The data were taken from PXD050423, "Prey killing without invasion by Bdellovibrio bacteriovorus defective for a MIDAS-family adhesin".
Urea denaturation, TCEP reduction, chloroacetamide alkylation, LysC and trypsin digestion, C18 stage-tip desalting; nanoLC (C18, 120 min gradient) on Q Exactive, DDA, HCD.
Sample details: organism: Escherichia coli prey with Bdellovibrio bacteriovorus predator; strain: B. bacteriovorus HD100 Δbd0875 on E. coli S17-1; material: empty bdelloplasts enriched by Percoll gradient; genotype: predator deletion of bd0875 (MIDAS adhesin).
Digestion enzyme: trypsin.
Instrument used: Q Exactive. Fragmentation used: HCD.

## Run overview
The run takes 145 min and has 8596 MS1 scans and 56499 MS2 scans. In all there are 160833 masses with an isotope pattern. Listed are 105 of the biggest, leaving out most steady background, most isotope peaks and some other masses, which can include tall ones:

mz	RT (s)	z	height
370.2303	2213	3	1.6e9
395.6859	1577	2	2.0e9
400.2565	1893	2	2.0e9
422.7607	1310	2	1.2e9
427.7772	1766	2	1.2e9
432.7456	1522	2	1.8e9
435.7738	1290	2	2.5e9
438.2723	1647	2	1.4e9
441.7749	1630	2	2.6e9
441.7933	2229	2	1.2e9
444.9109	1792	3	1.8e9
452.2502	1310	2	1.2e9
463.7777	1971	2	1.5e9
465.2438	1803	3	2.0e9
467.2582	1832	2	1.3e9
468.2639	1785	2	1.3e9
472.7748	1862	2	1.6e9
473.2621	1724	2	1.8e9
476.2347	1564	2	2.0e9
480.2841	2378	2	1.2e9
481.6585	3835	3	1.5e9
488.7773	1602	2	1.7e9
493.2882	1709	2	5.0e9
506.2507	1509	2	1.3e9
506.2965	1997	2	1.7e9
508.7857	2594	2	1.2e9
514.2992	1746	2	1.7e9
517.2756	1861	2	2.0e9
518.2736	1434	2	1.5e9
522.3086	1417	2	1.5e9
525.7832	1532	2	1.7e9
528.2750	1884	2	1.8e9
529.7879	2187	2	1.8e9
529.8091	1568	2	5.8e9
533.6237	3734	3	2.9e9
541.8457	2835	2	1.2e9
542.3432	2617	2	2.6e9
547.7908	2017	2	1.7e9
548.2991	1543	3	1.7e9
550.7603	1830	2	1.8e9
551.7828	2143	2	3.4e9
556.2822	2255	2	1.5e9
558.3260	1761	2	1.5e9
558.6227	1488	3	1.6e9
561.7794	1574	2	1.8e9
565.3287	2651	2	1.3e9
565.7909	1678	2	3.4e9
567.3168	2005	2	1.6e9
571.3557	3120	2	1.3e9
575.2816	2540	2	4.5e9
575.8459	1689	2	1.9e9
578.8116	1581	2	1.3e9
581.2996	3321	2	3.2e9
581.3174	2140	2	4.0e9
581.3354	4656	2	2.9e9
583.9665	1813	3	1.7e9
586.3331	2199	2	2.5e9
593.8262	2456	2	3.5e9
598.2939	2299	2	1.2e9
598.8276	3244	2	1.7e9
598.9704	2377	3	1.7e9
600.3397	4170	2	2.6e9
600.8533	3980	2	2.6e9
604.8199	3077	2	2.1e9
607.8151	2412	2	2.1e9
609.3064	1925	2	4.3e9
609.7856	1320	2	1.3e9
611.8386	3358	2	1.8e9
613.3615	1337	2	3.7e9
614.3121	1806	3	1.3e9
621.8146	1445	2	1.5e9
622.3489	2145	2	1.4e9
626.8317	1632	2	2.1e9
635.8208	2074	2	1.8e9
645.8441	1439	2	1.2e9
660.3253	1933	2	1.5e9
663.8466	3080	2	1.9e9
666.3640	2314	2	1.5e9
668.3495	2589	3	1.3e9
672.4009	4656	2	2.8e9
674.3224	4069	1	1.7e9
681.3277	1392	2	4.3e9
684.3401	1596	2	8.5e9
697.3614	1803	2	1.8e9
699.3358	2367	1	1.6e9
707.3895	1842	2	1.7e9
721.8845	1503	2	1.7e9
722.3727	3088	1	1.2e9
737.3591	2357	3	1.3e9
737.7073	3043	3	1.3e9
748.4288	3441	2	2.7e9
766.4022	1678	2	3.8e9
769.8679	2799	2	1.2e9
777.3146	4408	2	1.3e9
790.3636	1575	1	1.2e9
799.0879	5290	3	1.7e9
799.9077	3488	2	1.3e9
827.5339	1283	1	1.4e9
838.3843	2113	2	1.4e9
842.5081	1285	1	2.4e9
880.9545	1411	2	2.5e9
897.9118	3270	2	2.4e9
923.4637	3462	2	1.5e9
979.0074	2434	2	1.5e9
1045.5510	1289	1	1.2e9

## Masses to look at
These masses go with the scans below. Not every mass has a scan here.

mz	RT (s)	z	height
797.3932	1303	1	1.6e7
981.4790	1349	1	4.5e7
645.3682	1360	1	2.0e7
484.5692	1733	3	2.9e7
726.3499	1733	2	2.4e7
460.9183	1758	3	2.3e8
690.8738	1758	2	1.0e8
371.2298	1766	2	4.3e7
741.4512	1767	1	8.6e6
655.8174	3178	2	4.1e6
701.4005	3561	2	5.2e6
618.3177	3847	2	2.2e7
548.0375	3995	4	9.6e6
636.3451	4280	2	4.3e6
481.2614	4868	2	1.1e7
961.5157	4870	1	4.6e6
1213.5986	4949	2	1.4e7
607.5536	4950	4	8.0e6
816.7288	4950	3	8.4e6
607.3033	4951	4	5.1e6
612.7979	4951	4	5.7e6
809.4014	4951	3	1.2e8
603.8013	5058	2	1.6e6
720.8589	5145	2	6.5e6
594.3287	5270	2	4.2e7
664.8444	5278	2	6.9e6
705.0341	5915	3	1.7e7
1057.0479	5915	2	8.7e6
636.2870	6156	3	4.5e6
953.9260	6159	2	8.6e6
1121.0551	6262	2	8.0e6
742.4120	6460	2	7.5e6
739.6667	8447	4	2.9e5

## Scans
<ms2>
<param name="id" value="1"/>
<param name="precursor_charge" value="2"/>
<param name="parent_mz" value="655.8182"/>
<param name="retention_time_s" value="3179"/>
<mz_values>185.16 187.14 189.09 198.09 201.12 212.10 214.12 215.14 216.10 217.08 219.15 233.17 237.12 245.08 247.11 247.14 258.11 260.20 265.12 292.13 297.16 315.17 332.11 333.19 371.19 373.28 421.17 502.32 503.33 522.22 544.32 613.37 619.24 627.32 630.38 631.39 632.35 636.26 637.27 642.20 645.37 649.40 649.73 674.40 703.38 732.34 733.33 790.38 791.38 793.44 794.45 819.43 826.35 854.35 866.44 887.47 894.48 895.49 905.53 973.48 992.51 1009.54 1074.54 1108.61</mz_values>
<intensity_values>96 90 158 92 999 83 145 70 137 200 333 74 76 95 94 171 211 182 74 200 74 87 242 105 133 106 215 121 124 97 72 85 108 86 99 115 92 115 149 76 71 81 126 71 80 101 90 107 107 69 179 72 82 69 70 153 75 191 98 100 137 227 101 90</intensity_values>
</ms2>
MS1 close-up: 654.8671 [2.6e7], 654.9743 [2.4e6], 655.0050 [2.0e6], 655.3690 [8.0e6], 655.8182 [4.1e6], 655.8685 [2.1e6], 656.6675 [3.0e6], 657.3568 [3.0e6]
Labelled peaks:
a2	189.09
b2	217.08
b3	332.11
y2	333.19
y5	632.35
y6	703.38
y7	866.44
Putative peptide: SEDIYAGIEWK [90%]

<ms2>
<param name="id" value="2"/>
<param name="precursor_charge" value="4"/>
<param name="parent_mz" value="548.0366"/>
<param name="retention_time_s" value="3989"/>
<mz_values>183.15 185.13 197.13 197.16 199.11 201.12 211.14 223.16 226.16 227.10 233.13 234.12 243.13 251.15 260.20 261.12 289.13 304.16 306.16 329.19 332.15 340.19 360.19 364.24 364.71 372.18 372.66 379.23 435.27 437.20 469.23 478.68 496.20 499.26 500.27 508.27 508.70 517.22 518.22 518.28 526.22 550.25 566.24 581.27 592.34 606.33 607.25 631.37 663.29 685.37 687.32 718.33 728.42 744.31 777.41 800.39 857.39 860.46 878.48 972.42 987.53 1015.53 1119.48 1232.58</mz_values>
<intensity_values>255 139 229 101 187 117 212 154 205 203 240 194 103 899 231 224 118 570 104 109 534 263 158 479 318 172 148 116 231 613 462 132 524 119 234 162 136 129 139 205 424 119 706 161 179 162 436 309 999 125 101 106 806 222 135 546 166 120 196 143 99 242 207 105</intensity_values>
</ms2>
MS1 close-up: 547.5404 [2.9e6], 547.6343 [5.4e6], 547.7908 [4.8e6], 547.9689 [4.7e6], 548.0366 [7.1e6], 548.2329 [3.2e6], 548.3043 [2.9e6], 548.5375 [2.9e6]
Labelled peaks:
y2	304.16
b6++	364.24
y6++	372.66
y5	607.25
y6	744.31
y7	857.39
y8	972.42
y9	1119.48
y10	1232.58
Putative peptide: KLPKPYVMLFDLHGMDER [90%]

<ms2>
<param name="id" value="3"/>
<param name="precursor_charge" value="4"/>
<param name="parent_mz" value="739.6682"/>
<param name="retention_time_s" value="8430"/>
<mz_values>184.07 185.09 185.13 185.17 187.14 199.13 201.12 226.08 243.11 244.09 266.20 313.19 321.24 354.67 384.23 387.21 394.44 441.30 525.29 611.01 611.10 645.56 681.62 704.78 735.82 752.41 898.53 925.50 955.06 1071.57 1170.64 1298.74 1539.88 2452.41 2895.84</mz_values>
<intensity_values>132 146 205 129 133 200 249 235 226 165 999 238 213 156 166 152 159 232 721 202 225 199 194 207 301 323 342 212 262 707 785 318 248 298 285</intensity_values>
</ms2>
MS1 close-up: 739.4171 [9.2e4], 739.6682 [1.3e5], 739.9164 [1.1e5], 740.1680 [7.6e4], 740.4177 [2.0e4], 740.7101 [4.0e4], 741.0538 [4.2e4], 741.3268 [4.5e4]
Labelled peaks:
b3-NH3	226.08
b3	243.11
internal ALAG	313.19
y5	525.29
y8	752.41
y11	1071.57
y12	1170.64
y13	1298.74
y16	1539.88
Putative peptide: NGATTVASTMIIAALAGIKVFATGGIGGVHR at M+1 [55%]

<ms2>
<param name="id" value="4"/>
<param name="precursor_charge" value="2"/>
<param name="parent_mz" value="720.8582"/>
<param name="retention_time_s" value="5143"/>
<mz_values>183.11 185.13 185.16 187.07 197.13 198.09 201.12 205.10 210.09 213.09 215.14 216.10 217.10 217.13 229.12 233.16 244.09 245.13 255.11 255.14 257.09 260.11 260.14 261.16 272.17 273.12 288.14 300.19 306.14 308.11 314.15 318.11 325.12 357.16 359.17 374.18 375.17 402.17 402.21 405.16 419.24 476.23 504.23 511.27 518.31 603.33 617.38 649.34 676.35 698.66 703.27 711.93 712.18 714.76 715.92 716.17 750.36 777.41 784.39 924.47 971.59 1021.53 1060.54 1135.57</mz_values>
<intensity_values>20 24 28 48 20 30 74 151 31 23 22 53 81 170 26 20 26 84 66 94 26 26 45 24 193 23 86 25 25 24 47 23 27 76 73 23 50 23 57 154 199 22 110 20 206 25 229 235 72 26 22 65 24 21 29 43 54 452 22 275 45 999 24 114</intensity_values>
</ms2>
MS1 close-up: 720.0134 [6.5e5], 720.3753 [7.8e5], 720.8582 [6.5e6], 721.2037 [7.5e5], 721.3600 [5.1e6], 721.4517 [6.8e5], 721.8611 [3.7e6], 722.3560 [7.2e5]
Labelled peaks:
internal TN-H2O	198.09
b2	205.10
internal TN	216.10
internal PF-CO	217.13
internal PF	245.13
internal GTN-H2O	255.11
y2-NH3	255.14
internal C[Carbamidomethyl]V	260.11
y2	272.17
internal GTN	273.12
b3-H2O	288.14
b3	306.14
internal FC[Carbamidomethyl]	308.11
internal NPF	359.17
y3-NH3	402.21
internal PFC[Carbamidomethyl]	405.16
y3	419.24
internal PFC[Carbamidomethyl]V	504.23
y8++	511.27
y4	518.31
y5	617.38
y6	777.41
y7	924.47
y8	1021.53
y9	1135.57
Putative peptide: FGTNPFC[Carbamidomethyl]VVFPR [99%]

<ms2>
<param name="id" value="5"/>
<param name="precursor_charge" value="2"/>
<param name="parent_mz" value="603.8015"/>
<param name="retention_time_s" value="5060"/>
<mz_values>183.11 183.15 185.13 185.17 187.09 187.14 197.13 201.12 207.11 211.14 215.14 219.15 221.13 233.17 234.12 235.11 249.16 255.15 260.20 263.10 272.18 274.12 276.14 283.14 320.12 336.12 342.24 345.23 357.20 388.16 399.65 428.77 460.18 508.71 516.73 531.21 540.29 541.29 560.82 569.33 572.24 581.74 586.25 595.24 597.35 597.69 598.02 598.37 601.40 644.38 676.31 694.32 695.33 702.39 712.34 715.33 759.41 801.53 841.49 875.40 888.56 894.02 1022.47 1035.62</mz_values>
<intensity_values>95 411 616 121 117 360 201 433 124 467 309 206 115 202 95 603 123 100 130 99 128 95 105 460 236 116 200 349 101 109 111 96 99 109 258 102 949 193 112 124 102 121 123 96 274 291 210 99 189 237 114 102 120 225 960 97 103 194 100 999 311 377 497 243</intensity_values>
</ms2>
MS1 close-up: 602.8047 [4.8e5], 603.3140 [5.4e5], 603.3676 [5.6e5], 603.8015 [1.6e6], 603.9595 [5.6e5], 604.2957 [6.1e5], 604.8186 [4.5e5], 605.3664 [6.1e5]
Labelled peaks:
b2	185.13
internal GDF	320.12
internal YGD	336.12
y4	540.29
y6	712.34
y7	875.40
y8	1022.47
Putative peptide: ALFYGDFFAR [80%]

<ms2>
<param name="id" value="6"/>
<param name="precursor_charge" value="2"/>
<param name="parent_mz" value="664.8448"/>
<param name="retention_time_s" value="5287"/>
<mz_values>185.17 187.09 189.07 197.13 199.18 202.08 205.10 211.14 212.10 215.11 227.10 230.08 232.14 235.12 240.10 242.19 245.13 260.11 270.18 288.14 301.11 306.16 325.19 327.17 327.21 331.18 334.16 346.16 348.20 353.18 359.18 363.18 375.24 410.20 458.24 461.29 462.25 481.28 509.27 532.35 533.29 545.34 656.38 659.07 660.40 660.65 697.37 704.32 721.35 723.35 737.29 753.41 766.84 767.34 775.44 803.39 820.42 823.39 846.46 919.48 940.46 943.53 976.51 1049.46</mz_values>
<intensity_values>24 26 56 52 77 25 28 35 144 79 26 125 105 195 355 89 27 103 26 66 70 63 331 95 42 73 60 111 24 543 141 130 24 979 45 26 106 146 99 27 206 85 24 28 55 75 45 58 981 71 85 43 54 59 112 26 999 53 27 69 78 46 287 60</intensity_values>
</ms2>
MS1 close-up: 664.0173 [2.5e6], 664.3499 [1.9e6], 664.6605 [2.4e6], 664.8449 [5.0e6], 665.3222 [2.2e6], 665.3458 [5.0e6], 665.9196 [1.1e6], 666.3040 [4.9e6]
Labelled peaks:
internal GM	189.07
a2	212.10
y2-NH3	215.11
y2	232.14
b2	240.10
internal GMA	260.11
internal IGV	270.18
internal VGM	288.14
a3	325.19
y3-NH3	346.16
b3	353.18
internal VGMA	359.18
y3	363.18
b4	410.20
y4	462.25
a5	481.28
b5	509.27
y5	533.29
y7-NH3	704.32
y7	721.35
y8-NH3	803.39
y8	820.42
y9	919.48
y10	976.51
Putative peptide: [Gln->pyro-Glu]-QQIGVVGMAVMGR [99%]

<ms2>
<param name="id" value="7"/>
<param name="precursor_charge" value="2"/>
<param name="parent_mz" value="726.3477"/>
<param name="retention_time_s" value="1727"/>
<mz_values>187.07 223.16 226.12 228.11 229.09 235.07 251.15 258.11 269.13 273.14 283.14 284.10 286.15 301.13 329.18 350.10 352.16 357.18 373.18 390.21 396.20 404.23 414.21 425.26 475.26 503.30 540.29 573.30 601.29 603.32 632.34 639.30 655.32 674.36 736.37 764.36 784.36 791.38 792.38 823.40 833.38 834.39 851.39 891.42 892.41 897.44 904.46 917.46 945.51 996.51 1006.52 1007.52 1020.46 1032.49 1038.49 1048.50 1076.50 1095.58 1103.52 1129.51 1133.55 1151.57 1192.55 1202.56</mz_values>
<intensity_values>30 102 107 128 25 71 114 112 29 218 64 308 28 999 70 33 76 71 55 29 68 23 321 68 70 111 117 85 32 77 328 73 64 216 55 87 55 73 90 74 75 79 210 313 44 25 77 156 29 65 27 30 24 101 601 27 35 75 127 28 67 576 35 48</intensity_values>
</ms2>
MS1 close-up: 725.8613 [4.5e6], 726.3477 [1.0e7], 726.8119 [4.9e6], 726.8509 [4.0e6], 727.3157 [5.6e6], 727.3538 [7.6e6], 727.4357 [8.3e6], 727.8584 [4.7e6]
Labelled peaks:
internal HL-CO	223.16
internal HL	251.15
a2	273.14
b2	301.13
internal LSQ	329.18
y3-NH3	373.18
y3	390.21
b3-H2O	396.20
b3	414.21
y4	503.30
y5	632.34
b11++	639.30
y8	891.42
y9	1038.49
y10-H2O	1133.55
y10	1151.57
Putative peptide: YHLFGSDELSQR [99%]

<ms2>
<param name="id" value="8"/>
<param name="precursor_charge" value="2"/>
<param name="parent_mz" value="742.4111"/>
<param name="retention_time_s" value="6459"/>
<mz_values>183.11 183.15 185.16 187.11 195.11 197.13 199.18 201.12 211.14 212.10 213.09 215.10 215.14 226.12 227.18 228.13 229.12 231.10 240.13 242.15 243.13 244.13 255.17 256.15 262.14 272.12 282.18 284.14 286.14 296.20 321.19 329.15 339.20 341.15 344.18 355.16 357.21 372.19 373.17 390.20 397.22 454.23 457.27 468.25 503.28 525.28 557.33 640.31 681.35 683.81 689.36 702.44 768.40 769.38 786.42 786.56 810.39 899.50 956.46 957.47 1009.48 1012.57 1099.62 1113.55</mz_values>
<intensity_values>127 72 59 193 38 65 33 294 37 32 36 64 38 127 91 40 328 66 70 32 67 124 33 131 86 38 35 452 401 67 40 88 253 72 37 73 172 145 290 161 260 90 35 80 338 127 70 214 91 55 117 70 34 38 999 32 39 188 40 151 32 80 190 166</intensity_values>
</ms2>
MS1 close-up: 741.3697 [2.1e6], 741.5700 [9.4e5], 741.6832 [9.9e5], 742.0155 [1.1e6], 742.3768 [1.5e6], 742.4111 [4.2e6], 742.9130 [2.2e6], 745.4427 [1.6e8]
Labelled peaks:
internal LP-CO	183.15
internal VS	187.11
internal LL-CO	199.18
a2	201.12
internal LP	211.14
internal LL	227.18
b2	229.12
internal LQ	242.15
y2-H2O	244.13
internal PW-CO	256.15
y2	262.14
internal DGV	272.12
internal PW	284.14
b3	286.14
internal GVSL	357.21
y3-H2O	372.19
y3-NH3	373.17
y3	390.20
internal LPW	397.22
b5-H2O	454.23
y4	503.28
internal PWLQ	525.28
internal PWLQD	640.31
y5	689.36
y6-H2O	768.40
y6-NH3	769.38
y6	786.42
y7	899.50
y8	1012.57
y9	1099.62
Putative peptide: LDGVSLLPWLQDK [99%]

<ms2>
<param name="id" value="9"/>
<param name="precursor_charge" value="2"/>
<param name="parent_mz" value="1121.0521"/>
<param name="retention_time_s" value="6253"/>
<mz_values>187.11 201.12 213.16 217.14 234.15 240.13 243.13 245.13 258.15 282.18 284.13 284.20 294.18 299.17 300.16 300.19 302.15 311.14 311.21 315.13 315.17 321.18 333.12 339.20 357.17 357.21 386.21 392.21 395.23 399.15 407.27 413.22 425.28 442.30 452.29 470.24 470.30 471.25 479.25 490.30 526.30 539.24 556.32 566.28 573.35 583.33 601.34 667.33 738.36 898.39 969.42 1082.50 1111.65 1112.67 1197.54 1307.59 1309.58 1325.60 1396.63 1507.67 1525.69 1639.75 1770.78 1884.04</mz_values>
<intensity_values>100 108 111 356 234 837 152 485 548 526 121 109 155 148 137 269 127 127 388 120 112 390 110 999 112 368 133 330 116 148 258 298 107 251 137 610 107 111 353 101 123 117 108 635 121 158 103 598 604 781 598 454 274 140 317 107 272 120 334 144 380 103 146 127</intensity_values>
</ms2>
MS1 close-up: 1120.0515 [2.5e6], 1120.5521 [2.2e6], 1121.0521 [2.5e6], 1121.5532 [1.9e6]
Labelled peaks:
internal SV	187.11
internal LS	201.12
internal VL	213.16
y2	234.15
b3-H2O	240.13
internal LE	243.13
b3	258.15
internal LSV-H2O	282.18
internal DLA	300.16
internal LSV	300.19
internal EAN	315.13
y3	321.18
internal C[Carbamidomethyl]AT	333.12
b4-H2O	339.20
b4	357.21
y4	392.21
a5	442.30
b5-H2O	452.29
b5	470.30
y5	479.25
y6	566.28
y7	667.33
y8	738.36
y9	898.39
y10	969.42
y12	1197.54
Putative peptide: GLSVLM[Oxidation]LEANDLAC[Carbamidomethyl]ATSSASSK [90%]

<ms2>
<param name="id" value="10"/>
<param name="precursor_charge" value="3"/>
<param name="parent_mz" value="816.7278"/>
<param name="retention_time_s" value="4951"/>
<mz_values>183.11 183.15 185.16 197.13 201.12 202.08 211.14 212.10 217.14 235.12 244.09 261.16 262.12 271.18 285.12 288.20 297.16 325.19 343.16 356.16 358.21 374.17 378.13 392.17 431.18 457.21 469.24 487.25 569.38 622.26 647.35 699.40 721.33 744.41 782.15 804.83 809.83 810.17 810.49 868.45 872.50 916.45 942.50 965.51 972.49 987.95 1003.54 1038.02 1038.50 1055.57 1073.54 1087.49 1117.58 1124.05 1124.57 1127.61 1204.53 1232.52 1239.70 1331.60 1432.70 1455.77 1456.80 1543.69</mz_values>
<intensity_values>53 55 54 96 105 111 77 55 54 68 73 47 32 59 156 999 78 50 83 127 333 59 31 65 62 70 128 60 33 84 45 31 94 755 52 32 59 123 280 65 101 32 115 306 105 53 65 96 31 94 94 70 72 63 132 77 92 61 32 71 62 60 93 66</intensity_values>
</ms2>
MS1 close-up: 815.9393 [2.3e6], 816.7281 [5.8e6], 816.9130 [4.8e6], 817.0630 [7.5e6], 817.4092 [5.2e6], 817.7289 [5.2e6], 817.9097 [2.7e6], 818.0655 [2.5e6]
Labelled peaks:
internal PI-CO	183.15
b2	202.08
internal PI	211.14
internal FN	262.12
y2-NH3	271.18
b3-H2O	285.12
y2	288.20
b4-H2O	356.16
b4	374.17
internal PIMD	457.21
y5	647.35
y6	744.41
y7	872.50
y16++	972.49
y8	1003.54
y17++	1038.02
y18++	1073.54
y9	1117.58
y19++	1124.05
a11	1204.53
b11	1232.52
b12	1331.60
Putative peptide: NSTAMLTTFNEVNMKPIMDLR plus a sodium ion in place of a proton (+21.982 Da), site not determined [90%]

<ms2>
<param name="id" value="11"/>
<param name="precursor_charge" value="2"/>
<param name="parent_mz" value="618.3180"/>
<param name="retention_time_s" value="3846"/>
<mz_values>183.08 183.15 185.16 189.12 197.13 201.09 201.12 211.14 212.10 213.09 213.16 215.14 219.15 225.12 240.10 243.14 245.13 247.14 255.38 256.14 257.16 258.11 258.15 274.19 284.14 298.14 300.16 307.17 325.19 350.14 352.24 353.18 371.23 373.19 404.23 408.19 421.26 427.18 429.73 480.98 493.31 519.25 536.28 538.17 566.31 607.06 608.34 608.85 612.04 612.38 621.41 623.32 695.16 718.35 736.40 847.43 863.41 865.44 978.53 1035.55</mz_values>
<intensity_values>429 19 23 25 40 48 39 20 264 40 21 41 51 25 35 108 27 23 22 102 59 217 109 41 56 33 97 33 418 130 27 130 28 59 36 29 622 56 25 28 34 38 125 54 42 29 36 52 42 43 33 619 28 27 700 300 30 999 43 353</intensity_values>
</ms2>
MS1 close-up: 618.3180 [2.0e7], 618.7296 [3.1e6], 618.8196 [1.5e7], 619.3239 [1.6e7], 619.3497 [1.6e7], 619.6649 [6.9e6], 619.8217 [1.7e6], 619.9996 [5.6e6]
Labelled peaks:
b2-H2O	183.08
b2	201.09
internal LS	201.12
internal IE-CO	215.14
internal FV-CO	219.15
internal IE-H2O	225.12
b3-H2O	240.10
internal IE	243.14
internal FV	247.14
y2-NH3	257.16
b3	258.11
y2	274.19
internal GIE	300.16
internal SDF	350.14
b4-H2O	353.18
y3-NH3	404.23
y3	421.26
y4	536.28
y5	623.32
y6	736.40
y7-H2O	847.43
y7	865.44
y8	978.53
y9	1035.55
Putative peptide: EAGIELSDFVR [95%]

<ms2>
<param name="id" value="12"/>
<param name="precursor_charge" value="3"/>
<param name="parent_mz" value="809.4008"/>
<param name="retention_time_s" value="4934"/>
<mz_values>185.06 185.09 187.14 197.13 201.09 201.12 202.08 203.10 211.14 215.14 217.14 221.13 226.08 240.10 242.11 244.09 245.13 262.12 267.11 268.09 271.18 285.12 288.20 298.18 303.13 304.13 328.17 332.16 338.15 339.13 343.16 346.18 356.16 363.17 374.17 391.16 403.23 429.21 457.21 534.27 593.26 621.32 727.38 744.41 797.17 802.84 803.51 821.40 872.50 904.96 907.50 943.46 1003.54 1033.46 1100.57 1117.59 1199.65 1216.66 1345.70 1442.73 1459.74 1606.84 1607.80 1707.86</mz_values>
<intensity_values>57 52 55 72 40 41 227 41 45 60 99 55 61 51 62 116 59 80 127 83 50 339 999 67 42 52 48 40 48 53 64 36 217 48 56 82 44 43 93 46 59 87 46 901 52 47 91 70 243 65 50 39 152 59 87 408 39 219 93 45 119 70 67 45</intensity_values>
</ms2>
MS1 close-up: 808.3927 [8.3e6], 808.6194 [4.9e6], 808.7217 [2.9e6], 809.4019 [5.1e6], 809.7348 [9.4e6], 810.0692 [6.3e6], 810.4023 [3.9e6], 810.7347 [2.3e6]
Relative to scan 10, this peptide measures about 21.98 Da lighter. The peaks in common include scan 10's b2, b4, y2, y6, y7, y8 and y9.
Labelled peaks:
b2-NH3	185.06
internal TT-H2O	185.09
internal LT-CO	187.14
internal LT-H2O	197.13
b2	202.08
internal TT	203.10
internal PI	211.14
internal LT	215.14
internal ML-CO	217.14
internal NE-H2O	226.08
internal NE	244.09
internal ML	245.13
internal FN	262.12
y2-NH3	271.18
b3-H2O	285.12
y2	288.20
b3	303.13
internal TAM	304.13
internal MLT-H2O	328.17
internal NEV	343.16
internal MLT	346.18
b4-H2O	356.16
internal TFN	363.17
b4	374.17
internal FNE	391.16
y3	403.23
internal PIMD	457.21
y4	534.27
y6-NH3	727.38
y6	744.41
y7	872.50
y15++	904.96
y8	1003.54
y9-NH3	1100.57
y9	1117.59
y10	1216.66
y11	1345.70
y12-NH3	1442.73
y12	1459.74
y14	1707.86
Putative peptide: NSTAMLTTFNEVNMKPIMDLR [99%]

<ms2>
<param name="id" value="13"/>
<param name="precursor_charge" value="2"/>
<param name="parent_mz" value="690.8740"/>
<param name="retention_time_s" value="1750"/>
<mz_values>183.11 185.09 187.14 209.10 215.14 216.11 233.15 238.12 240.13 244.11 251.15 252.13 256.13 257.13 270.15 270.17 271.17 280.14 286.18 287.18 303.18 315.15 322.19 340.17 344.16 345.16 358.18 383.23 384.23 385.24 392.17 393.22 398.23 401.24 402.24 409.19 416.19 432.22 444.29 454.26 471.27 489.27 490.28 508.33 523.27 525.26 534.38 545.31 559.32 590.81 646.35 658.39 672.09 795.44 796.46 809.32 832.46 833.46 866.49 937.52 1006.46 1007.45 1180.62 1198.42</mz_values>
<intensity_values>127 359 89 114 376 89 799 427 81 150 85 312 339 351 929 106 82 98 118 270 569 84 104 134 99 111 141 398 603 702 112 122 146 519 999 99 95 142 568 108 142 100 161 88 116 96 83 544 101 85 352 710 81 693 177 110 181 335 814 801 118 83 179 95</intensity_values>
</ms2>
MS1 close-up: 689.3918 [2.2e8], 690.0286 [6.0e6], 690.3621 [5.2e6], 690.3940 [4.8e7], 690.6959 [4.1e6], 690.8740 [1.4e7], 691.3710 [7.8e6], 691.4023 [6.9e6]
Labelled peaks:
b2-H2O	183.11
b3-H2O	240.13
internal AAH	280.14
y2	303.18
internal GWA	315.15
internal AHI	322.19
internal AAHI	393.22
y6++	398.23
internal TGWA	416.19
y3	432.22
y4	545.31
y10++	590.81
y5	658.39
y6	795.44
y7	866.49
y8	937.52
y10	1180.62
Putative peptide: VTGWAAHIIEQR [99%]

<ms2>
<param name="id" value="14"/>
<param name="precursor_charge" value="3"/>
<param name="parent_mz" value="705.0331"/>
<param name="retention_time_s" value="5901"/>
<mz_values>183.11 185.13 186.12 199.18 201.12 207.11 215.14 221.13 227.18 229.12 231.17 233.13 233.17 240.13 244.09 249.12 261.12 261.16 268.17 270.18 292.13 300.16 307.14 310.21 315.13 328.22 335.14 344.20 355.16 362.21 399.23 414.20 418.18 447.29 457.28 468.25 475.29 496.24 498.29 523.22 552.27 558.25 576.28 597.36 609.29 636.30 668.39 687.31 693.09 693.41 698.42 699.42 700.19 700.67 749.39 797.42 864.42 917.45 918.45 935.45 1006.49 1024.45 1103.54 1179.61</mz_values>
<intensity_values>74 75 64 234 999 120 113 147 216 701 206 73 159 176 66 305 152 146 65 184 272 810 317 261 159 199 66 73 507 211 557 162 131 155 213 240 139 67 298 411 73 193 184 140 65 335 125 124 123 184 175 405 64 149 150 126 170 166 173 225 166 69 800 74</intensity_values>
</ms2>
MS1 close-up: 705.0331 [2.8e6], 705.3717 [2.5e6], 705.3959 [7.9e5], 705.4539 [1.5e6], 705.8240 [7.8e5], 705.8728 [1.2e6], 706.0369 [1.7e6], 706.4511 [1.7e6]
Labelled peaks:
internal IA	185.13
internal IL-CO	199.18
a2	201.12
internal IL	227.18
b2	229.12
internal PAA	240.13
internal EN	244.09
internal VPA	268.17
internal AVV	270.18
b3	300.16
y2	307.14
internal AEN	315.13
internal PAAD	355.16
b4	399.23
internal VAEN	414.20
y3-H2O	418.18
internal PAADI	468.25
b5	498.29
y4	523.22
y10++	552.27
b6	597.36
y5	636.30
b7	668.39
y6	749.39
y7	864.42
y8-H2O	917.45
y8-H2O iso1	918.45
y8	935.45
y9	1006.49
y10	1103.54
Putative peptide: DIAVVVAENVPAADILSEC[Carbamidomethyl]K [99%]

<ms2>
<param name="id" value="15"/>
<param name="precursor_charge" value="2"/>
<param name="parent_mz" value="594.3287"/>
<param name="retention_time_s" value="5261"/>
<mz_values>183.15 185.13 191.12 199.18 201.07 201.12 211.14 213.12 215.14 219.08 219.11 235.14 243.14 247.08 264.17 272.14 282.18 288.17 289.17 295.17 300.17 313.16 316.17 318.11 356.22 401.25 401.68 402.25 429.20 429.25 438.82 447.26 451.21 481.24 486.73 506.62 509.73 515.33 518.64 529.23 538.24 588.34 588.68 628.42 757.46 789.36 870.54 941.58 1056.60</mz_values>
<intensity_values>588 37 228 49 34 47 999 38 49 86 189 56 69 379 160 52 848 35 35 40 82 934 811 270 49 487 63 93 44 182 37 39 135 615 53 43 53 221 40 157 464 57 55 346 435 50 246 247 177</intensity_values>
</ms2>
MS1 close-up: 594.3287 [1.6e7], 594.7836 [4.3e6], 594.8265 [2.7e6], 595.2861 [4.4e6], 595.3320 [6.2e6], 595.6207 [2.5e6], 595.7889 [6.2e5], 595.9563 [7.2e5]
Labelled peaks:
a2	219.08
b2	247.08
y2-NH3	272.14
y2	289.17
b3	318.11
internal LEL	356.22
y3	402.25
internal DALE	429.20
y4	515.33
y5	628.42
y6	757.46
y7	870.54
y8	941.58
y9	1056.60
Putative peptide: MDALELLINR [99%]

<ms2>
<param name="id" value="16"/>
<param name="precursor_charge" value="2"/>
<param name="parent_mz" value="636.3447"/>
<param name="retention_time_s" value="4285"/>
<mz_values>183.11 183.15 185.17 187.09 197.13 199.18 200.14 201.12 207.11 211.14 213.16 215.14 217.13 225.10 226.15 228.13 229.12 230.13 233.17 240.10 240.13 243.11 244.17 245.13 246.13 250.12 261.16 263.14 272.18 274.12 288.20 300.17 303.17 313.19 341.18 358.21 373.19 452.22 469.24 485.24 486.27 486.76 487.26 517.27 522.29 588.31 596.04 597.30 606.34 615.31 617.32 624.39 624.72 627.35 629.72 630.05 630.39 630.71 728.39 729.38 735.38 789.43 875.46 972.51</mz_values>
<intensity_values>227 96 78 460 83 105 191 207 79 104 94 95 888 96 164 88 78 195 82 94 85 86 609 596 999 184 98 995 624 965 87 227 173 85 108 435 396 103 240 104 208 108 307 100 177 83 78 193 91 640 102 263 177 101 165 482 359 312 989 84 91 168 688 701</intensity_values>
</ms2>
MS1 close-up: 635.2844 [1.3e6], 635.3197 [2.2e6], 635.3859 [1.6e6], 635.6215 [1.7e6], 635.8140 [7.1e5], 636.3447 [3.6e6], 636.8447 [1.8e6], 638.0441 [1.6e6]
Labelled peaks:
y2-H2O	226.15
y2	244.17
a2	272.18
b2	300.17
y3-NH3	341.18
y3	358.21
y4-NH3	469.24
y4	486.27
y8++	486.76
y5-H2O	597.30
y5	615.31
y6	728.39
y7	875.46
y8	972.51
Putative peptide: LWPFLEQNPK [99%]

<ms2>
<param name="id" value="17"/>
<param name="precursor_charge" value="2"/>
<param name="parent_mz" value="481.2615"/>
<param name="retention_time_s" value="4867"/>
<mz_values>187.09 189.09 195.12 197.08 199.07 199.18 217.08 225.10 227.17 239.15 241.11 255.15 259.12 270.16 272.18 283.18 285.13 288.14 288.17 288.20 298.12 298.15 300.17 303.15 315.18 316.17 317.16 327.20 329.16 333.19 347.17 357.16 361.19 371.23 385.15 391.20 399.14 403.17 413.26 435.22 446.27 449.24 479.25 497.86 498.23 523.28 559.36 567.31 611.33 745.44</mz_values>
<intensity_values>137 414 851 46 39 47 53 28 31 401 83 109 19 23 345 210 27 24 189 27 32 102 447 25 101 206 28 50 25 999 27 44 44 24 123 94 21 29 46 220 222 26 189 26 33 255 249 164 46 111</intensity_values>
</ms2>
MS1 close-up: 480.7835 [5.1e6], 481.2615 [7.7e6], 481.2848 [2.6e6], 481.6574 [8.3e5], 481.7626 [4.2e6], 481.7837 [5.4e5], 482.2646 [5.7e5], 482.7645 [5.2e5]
Labelled peaks:
a2	189.09
b2-H2O	199.07
b2	217.08
y2-H2O	315.18
y2-NH3	316.17
y2	333.19
b3-H2O	385.15
b3	403.17
internal WLI	413.26
y3	446.27
b4-H2O	498.23
y4	559.36
b5-H2O	611.33
y5	745.44
Putative peptide: DTWLIWK [90%]

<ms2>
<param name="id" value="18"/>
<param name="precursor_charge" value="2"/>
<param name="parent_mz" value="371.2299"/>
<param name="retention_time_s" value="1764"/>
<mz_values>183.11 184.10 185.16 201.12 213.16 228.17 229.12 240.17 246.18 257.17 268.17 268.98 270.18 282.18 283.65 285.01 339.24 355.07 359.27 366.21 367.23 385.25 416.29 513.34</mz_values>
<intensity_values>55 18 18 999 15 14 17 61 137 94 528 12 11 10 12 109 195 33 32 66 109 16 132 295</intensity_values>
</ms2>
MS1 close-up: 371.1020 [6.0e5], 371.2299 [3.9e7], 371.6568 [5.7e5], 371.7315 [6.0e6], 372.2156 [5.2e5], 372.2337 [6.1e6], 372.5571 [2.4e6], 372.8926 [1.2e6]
Labelled peaks:
internal LV-CO	185.16
a2	201.12
internal LV	213.16
y2-H2O	228.17
b2	229.12
y2	246.18
y5++	257.17
internal IPG	268.17
internal GLV	270.18
y3	359.27
internal PGLV	367.23
y4	416.29
y5	513.34
Putative peptide: DIPGLVK [95%]

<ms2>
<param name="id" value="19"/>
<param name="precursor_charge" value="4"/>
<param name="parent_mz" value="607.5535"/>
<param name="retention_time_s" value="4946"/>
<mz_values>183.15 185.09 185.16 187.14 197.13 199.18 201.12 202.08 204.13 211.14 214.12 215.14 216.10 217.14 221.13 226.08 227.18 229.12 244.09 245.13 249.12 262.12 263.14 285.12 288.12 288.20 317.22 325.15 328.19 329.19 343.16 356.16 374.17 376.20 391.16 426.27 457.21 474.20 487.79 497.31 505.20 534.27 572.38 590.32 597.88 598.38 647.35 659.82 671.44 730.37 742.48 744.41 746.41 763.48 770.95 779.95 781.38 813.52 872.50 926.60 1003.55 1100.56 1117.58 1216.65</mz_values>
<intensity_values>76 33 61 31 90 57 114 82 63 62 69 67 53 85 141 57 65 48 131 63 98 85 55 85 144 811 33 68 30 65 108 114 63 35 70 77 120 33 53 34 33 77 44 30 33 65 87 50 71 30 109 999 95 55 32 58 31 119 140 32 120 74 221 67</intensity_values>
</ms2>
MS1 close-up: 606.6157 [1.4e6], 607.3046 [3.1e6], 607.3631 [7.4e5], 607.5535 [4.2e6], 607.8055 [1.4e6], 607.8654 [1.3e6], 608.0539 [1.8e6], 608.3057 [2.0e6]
Labelled peaks:
internal PI-CO	183.15
internal LT-CO	187.14
internal LT-H2O	197.13
internal EV-CO	201.12
b2	202.08
internal PI	211.14
internal VN	214.12
internal LT	215.14
internal NE-CO	216.10
internal ML-CO	217.14
internal TF-CO	221.13
internal NE-H2O	226.08
internal EV	229.12
internal NE	244.09
internal ML	245.13
internal TF	249.12
internal FN	262.12
b3-H2O	285.12
y2	288.20
internal NEV-H2O	325.15
internal NEV	343.16
b4-H2O	356.16
b4	374.17
internal FNE	391.16
internal PIMD	457.21
internal EVNM	474.20
b5	505.20
y4	534.27
y5	647.35
y12++	730.37
y6	744.41
y7	872.50
y8	1003.55
y9-NH3	1100.56
y9	1117.58
y10	1216.65
Putative peptide: NSTAMLTTFNEVNMKPIMDLR at M+1 [99%]

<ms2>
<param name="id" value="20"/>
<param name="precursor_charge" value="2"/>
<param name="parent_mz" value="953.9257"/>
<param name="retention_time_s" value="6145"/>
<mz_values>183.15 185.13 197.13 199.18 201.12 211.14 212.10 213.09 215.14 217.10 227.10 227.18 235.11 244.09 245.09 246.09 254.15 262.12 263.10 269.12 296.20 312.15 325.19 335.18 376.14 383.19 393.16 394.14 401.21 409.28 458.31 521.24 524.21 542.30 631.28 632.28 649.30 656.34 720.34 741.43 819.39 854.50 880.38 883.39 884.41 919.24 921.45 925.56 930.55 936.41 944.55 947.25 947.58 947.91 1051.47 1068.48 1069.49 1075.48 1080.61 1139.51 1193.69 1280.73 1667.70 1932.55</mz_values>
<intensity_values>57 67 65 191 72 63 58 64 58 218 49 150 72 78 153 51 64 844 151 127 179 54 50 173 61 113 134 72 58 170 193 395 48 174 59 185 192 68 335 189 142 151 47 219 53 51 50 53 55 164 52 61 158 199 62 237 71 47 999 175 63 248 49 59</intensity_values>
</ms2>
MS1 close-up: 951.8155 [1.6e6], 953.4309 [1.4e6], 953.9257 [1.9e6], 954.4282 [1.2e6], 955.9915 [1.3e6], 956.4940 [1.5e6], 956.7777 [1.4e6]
Labelled peaks:
internal GEG	244.09
b2-NH3	245.09
b2	262.12
y3	335.18
b3-NH3	376.14
b3	393.16
internal MFD	394.14
y5	521.24
y6-H2O	631.28
y6-NH3	632.28
y6	649.30
y7	720.34
y16++	880.38
y8	883.39
b8-NH3	936.41
y10-NH3	1051.47
y10	1068.48
y11	1139.51
Putative peptide: FNMFDLANAYAQGEGMK [99%]

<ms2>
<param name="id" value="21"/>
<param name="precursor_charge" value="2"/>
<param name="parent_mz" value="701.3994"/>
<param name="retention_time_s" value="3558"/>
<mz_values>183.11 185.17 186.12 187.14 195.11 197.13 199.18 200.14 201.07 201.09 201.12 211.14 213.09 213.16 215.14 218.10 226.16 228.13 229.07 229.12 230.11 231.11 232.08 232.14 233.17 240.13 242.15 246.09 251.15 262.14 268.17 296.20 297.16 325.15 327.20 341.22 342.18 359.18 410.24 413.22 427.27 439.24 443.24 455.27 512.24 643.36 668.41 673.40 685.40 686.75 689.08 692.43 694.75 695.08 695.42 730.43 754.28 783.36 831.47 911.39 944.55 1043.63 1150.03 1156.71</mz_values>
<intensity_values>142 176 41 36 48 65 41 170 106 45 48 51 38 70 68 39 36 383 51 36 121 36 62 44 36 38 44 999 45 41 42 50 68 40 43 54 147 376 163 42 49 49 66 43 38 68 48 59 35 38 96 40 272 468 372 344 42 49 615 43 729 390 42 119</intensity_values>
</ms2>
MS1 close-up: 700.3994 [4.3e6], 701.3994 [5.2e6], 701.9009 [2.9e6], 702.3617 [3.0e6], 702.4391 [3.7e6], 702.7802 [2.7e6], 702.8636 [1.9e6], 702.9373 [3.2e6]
Labelled peaks:
internal IV-CO	185.17
internal IT-CO	187.14
internal IT-H2O	197.13
internal NI-CO	200.14
internal IV	213.16
internal IT	215.14
a2	218.10
internal NI	228.13
b2-NH3	229.07
y2	232.14
b2	246.09
internal NIV	327.20
internal GLIG	341.22
b3	359.18
y7	673.40
y8	730.43
y9	831.47
y10	944.55
y11	1043.63
y12	1156.71
Putative peptide: MNIVITGGTGLIGR [99%]

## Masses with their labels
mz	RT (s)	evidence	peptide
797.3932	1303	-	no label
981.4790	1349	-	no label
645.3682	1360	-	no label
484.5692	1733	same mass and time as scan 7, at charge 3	YHLFGSDELSQR
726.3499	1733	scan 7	YHLFGSDELSQR
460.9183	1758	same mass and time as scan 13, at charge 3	VTGWAAHIIEQR
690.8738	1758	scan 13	VTGWAAHIIEQR
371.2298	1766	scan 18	DIPGLVK
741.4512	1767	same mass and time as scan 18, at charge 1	DIPGLVK
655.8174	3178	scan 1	SEDIYAGIEWK
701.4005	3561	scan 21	MNIVITGGTGLIGR
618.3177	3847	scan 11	EAGIELSDFVR
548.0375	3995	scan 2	KLPKPYVMLFDLHGMDER
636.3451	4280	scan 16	LWPFLEQNPK
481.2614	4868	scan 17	DTWLIWK
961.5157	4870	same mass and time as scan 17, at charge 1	DTWLIWK
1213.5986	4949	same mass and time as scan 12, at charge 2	NSTAMLTTFNEVNMKPIMDLR
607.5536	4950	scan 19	NSTAMLTTFNEVNMKPIMDLR at M+1
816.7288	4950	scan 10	NSTAMLTTFNEVNMKPIMDLR with a sodium ion in place of a proton (+21.982 Da); the site is not settled
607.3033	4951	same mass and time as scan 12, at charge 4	NSTAMLTTFNEVNMKPIMDLR
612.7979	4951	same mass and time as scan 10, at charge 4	NSTAMLTTFNEVNMKPIMDLR, carrying a sodium ion in place of a proton (+21.982 Da) at an undetermined site
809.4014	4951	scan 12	NSTAMLTTFNEVNMKPIMDLR
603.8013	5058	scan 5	ALFYGDFFAR (uncertain)
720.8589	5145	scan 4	FGTNPFC[Carbamidomethyl]VVFPR
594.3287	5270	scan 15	MDALELLINR
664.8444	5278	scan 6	[Gln->pyro-Glu]-QQIGVVGMAVMGR
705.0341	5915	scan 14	DIAVVVAENVPAADILSEC[Carbamidomethyl]K
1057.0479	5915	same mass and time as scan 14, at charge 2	DIAVVVAENVPAADILSEC[Carbamidomethyl]K
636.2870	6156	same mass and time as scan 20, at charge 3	FNMFDLANAYAQGEGMK
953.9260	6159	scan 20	FNMFDLANAYAQGEGMK
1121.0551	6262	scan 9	GLSVLM[Oxidation]LEANDLAC[Carbamidomethyl]ATSSASSK
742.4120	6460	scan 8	LDGVSLLPWLQDK
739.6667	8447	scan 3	NGATTVASTMIIAALAGIKVFATGGIGGVHR at M+1 (uncertain)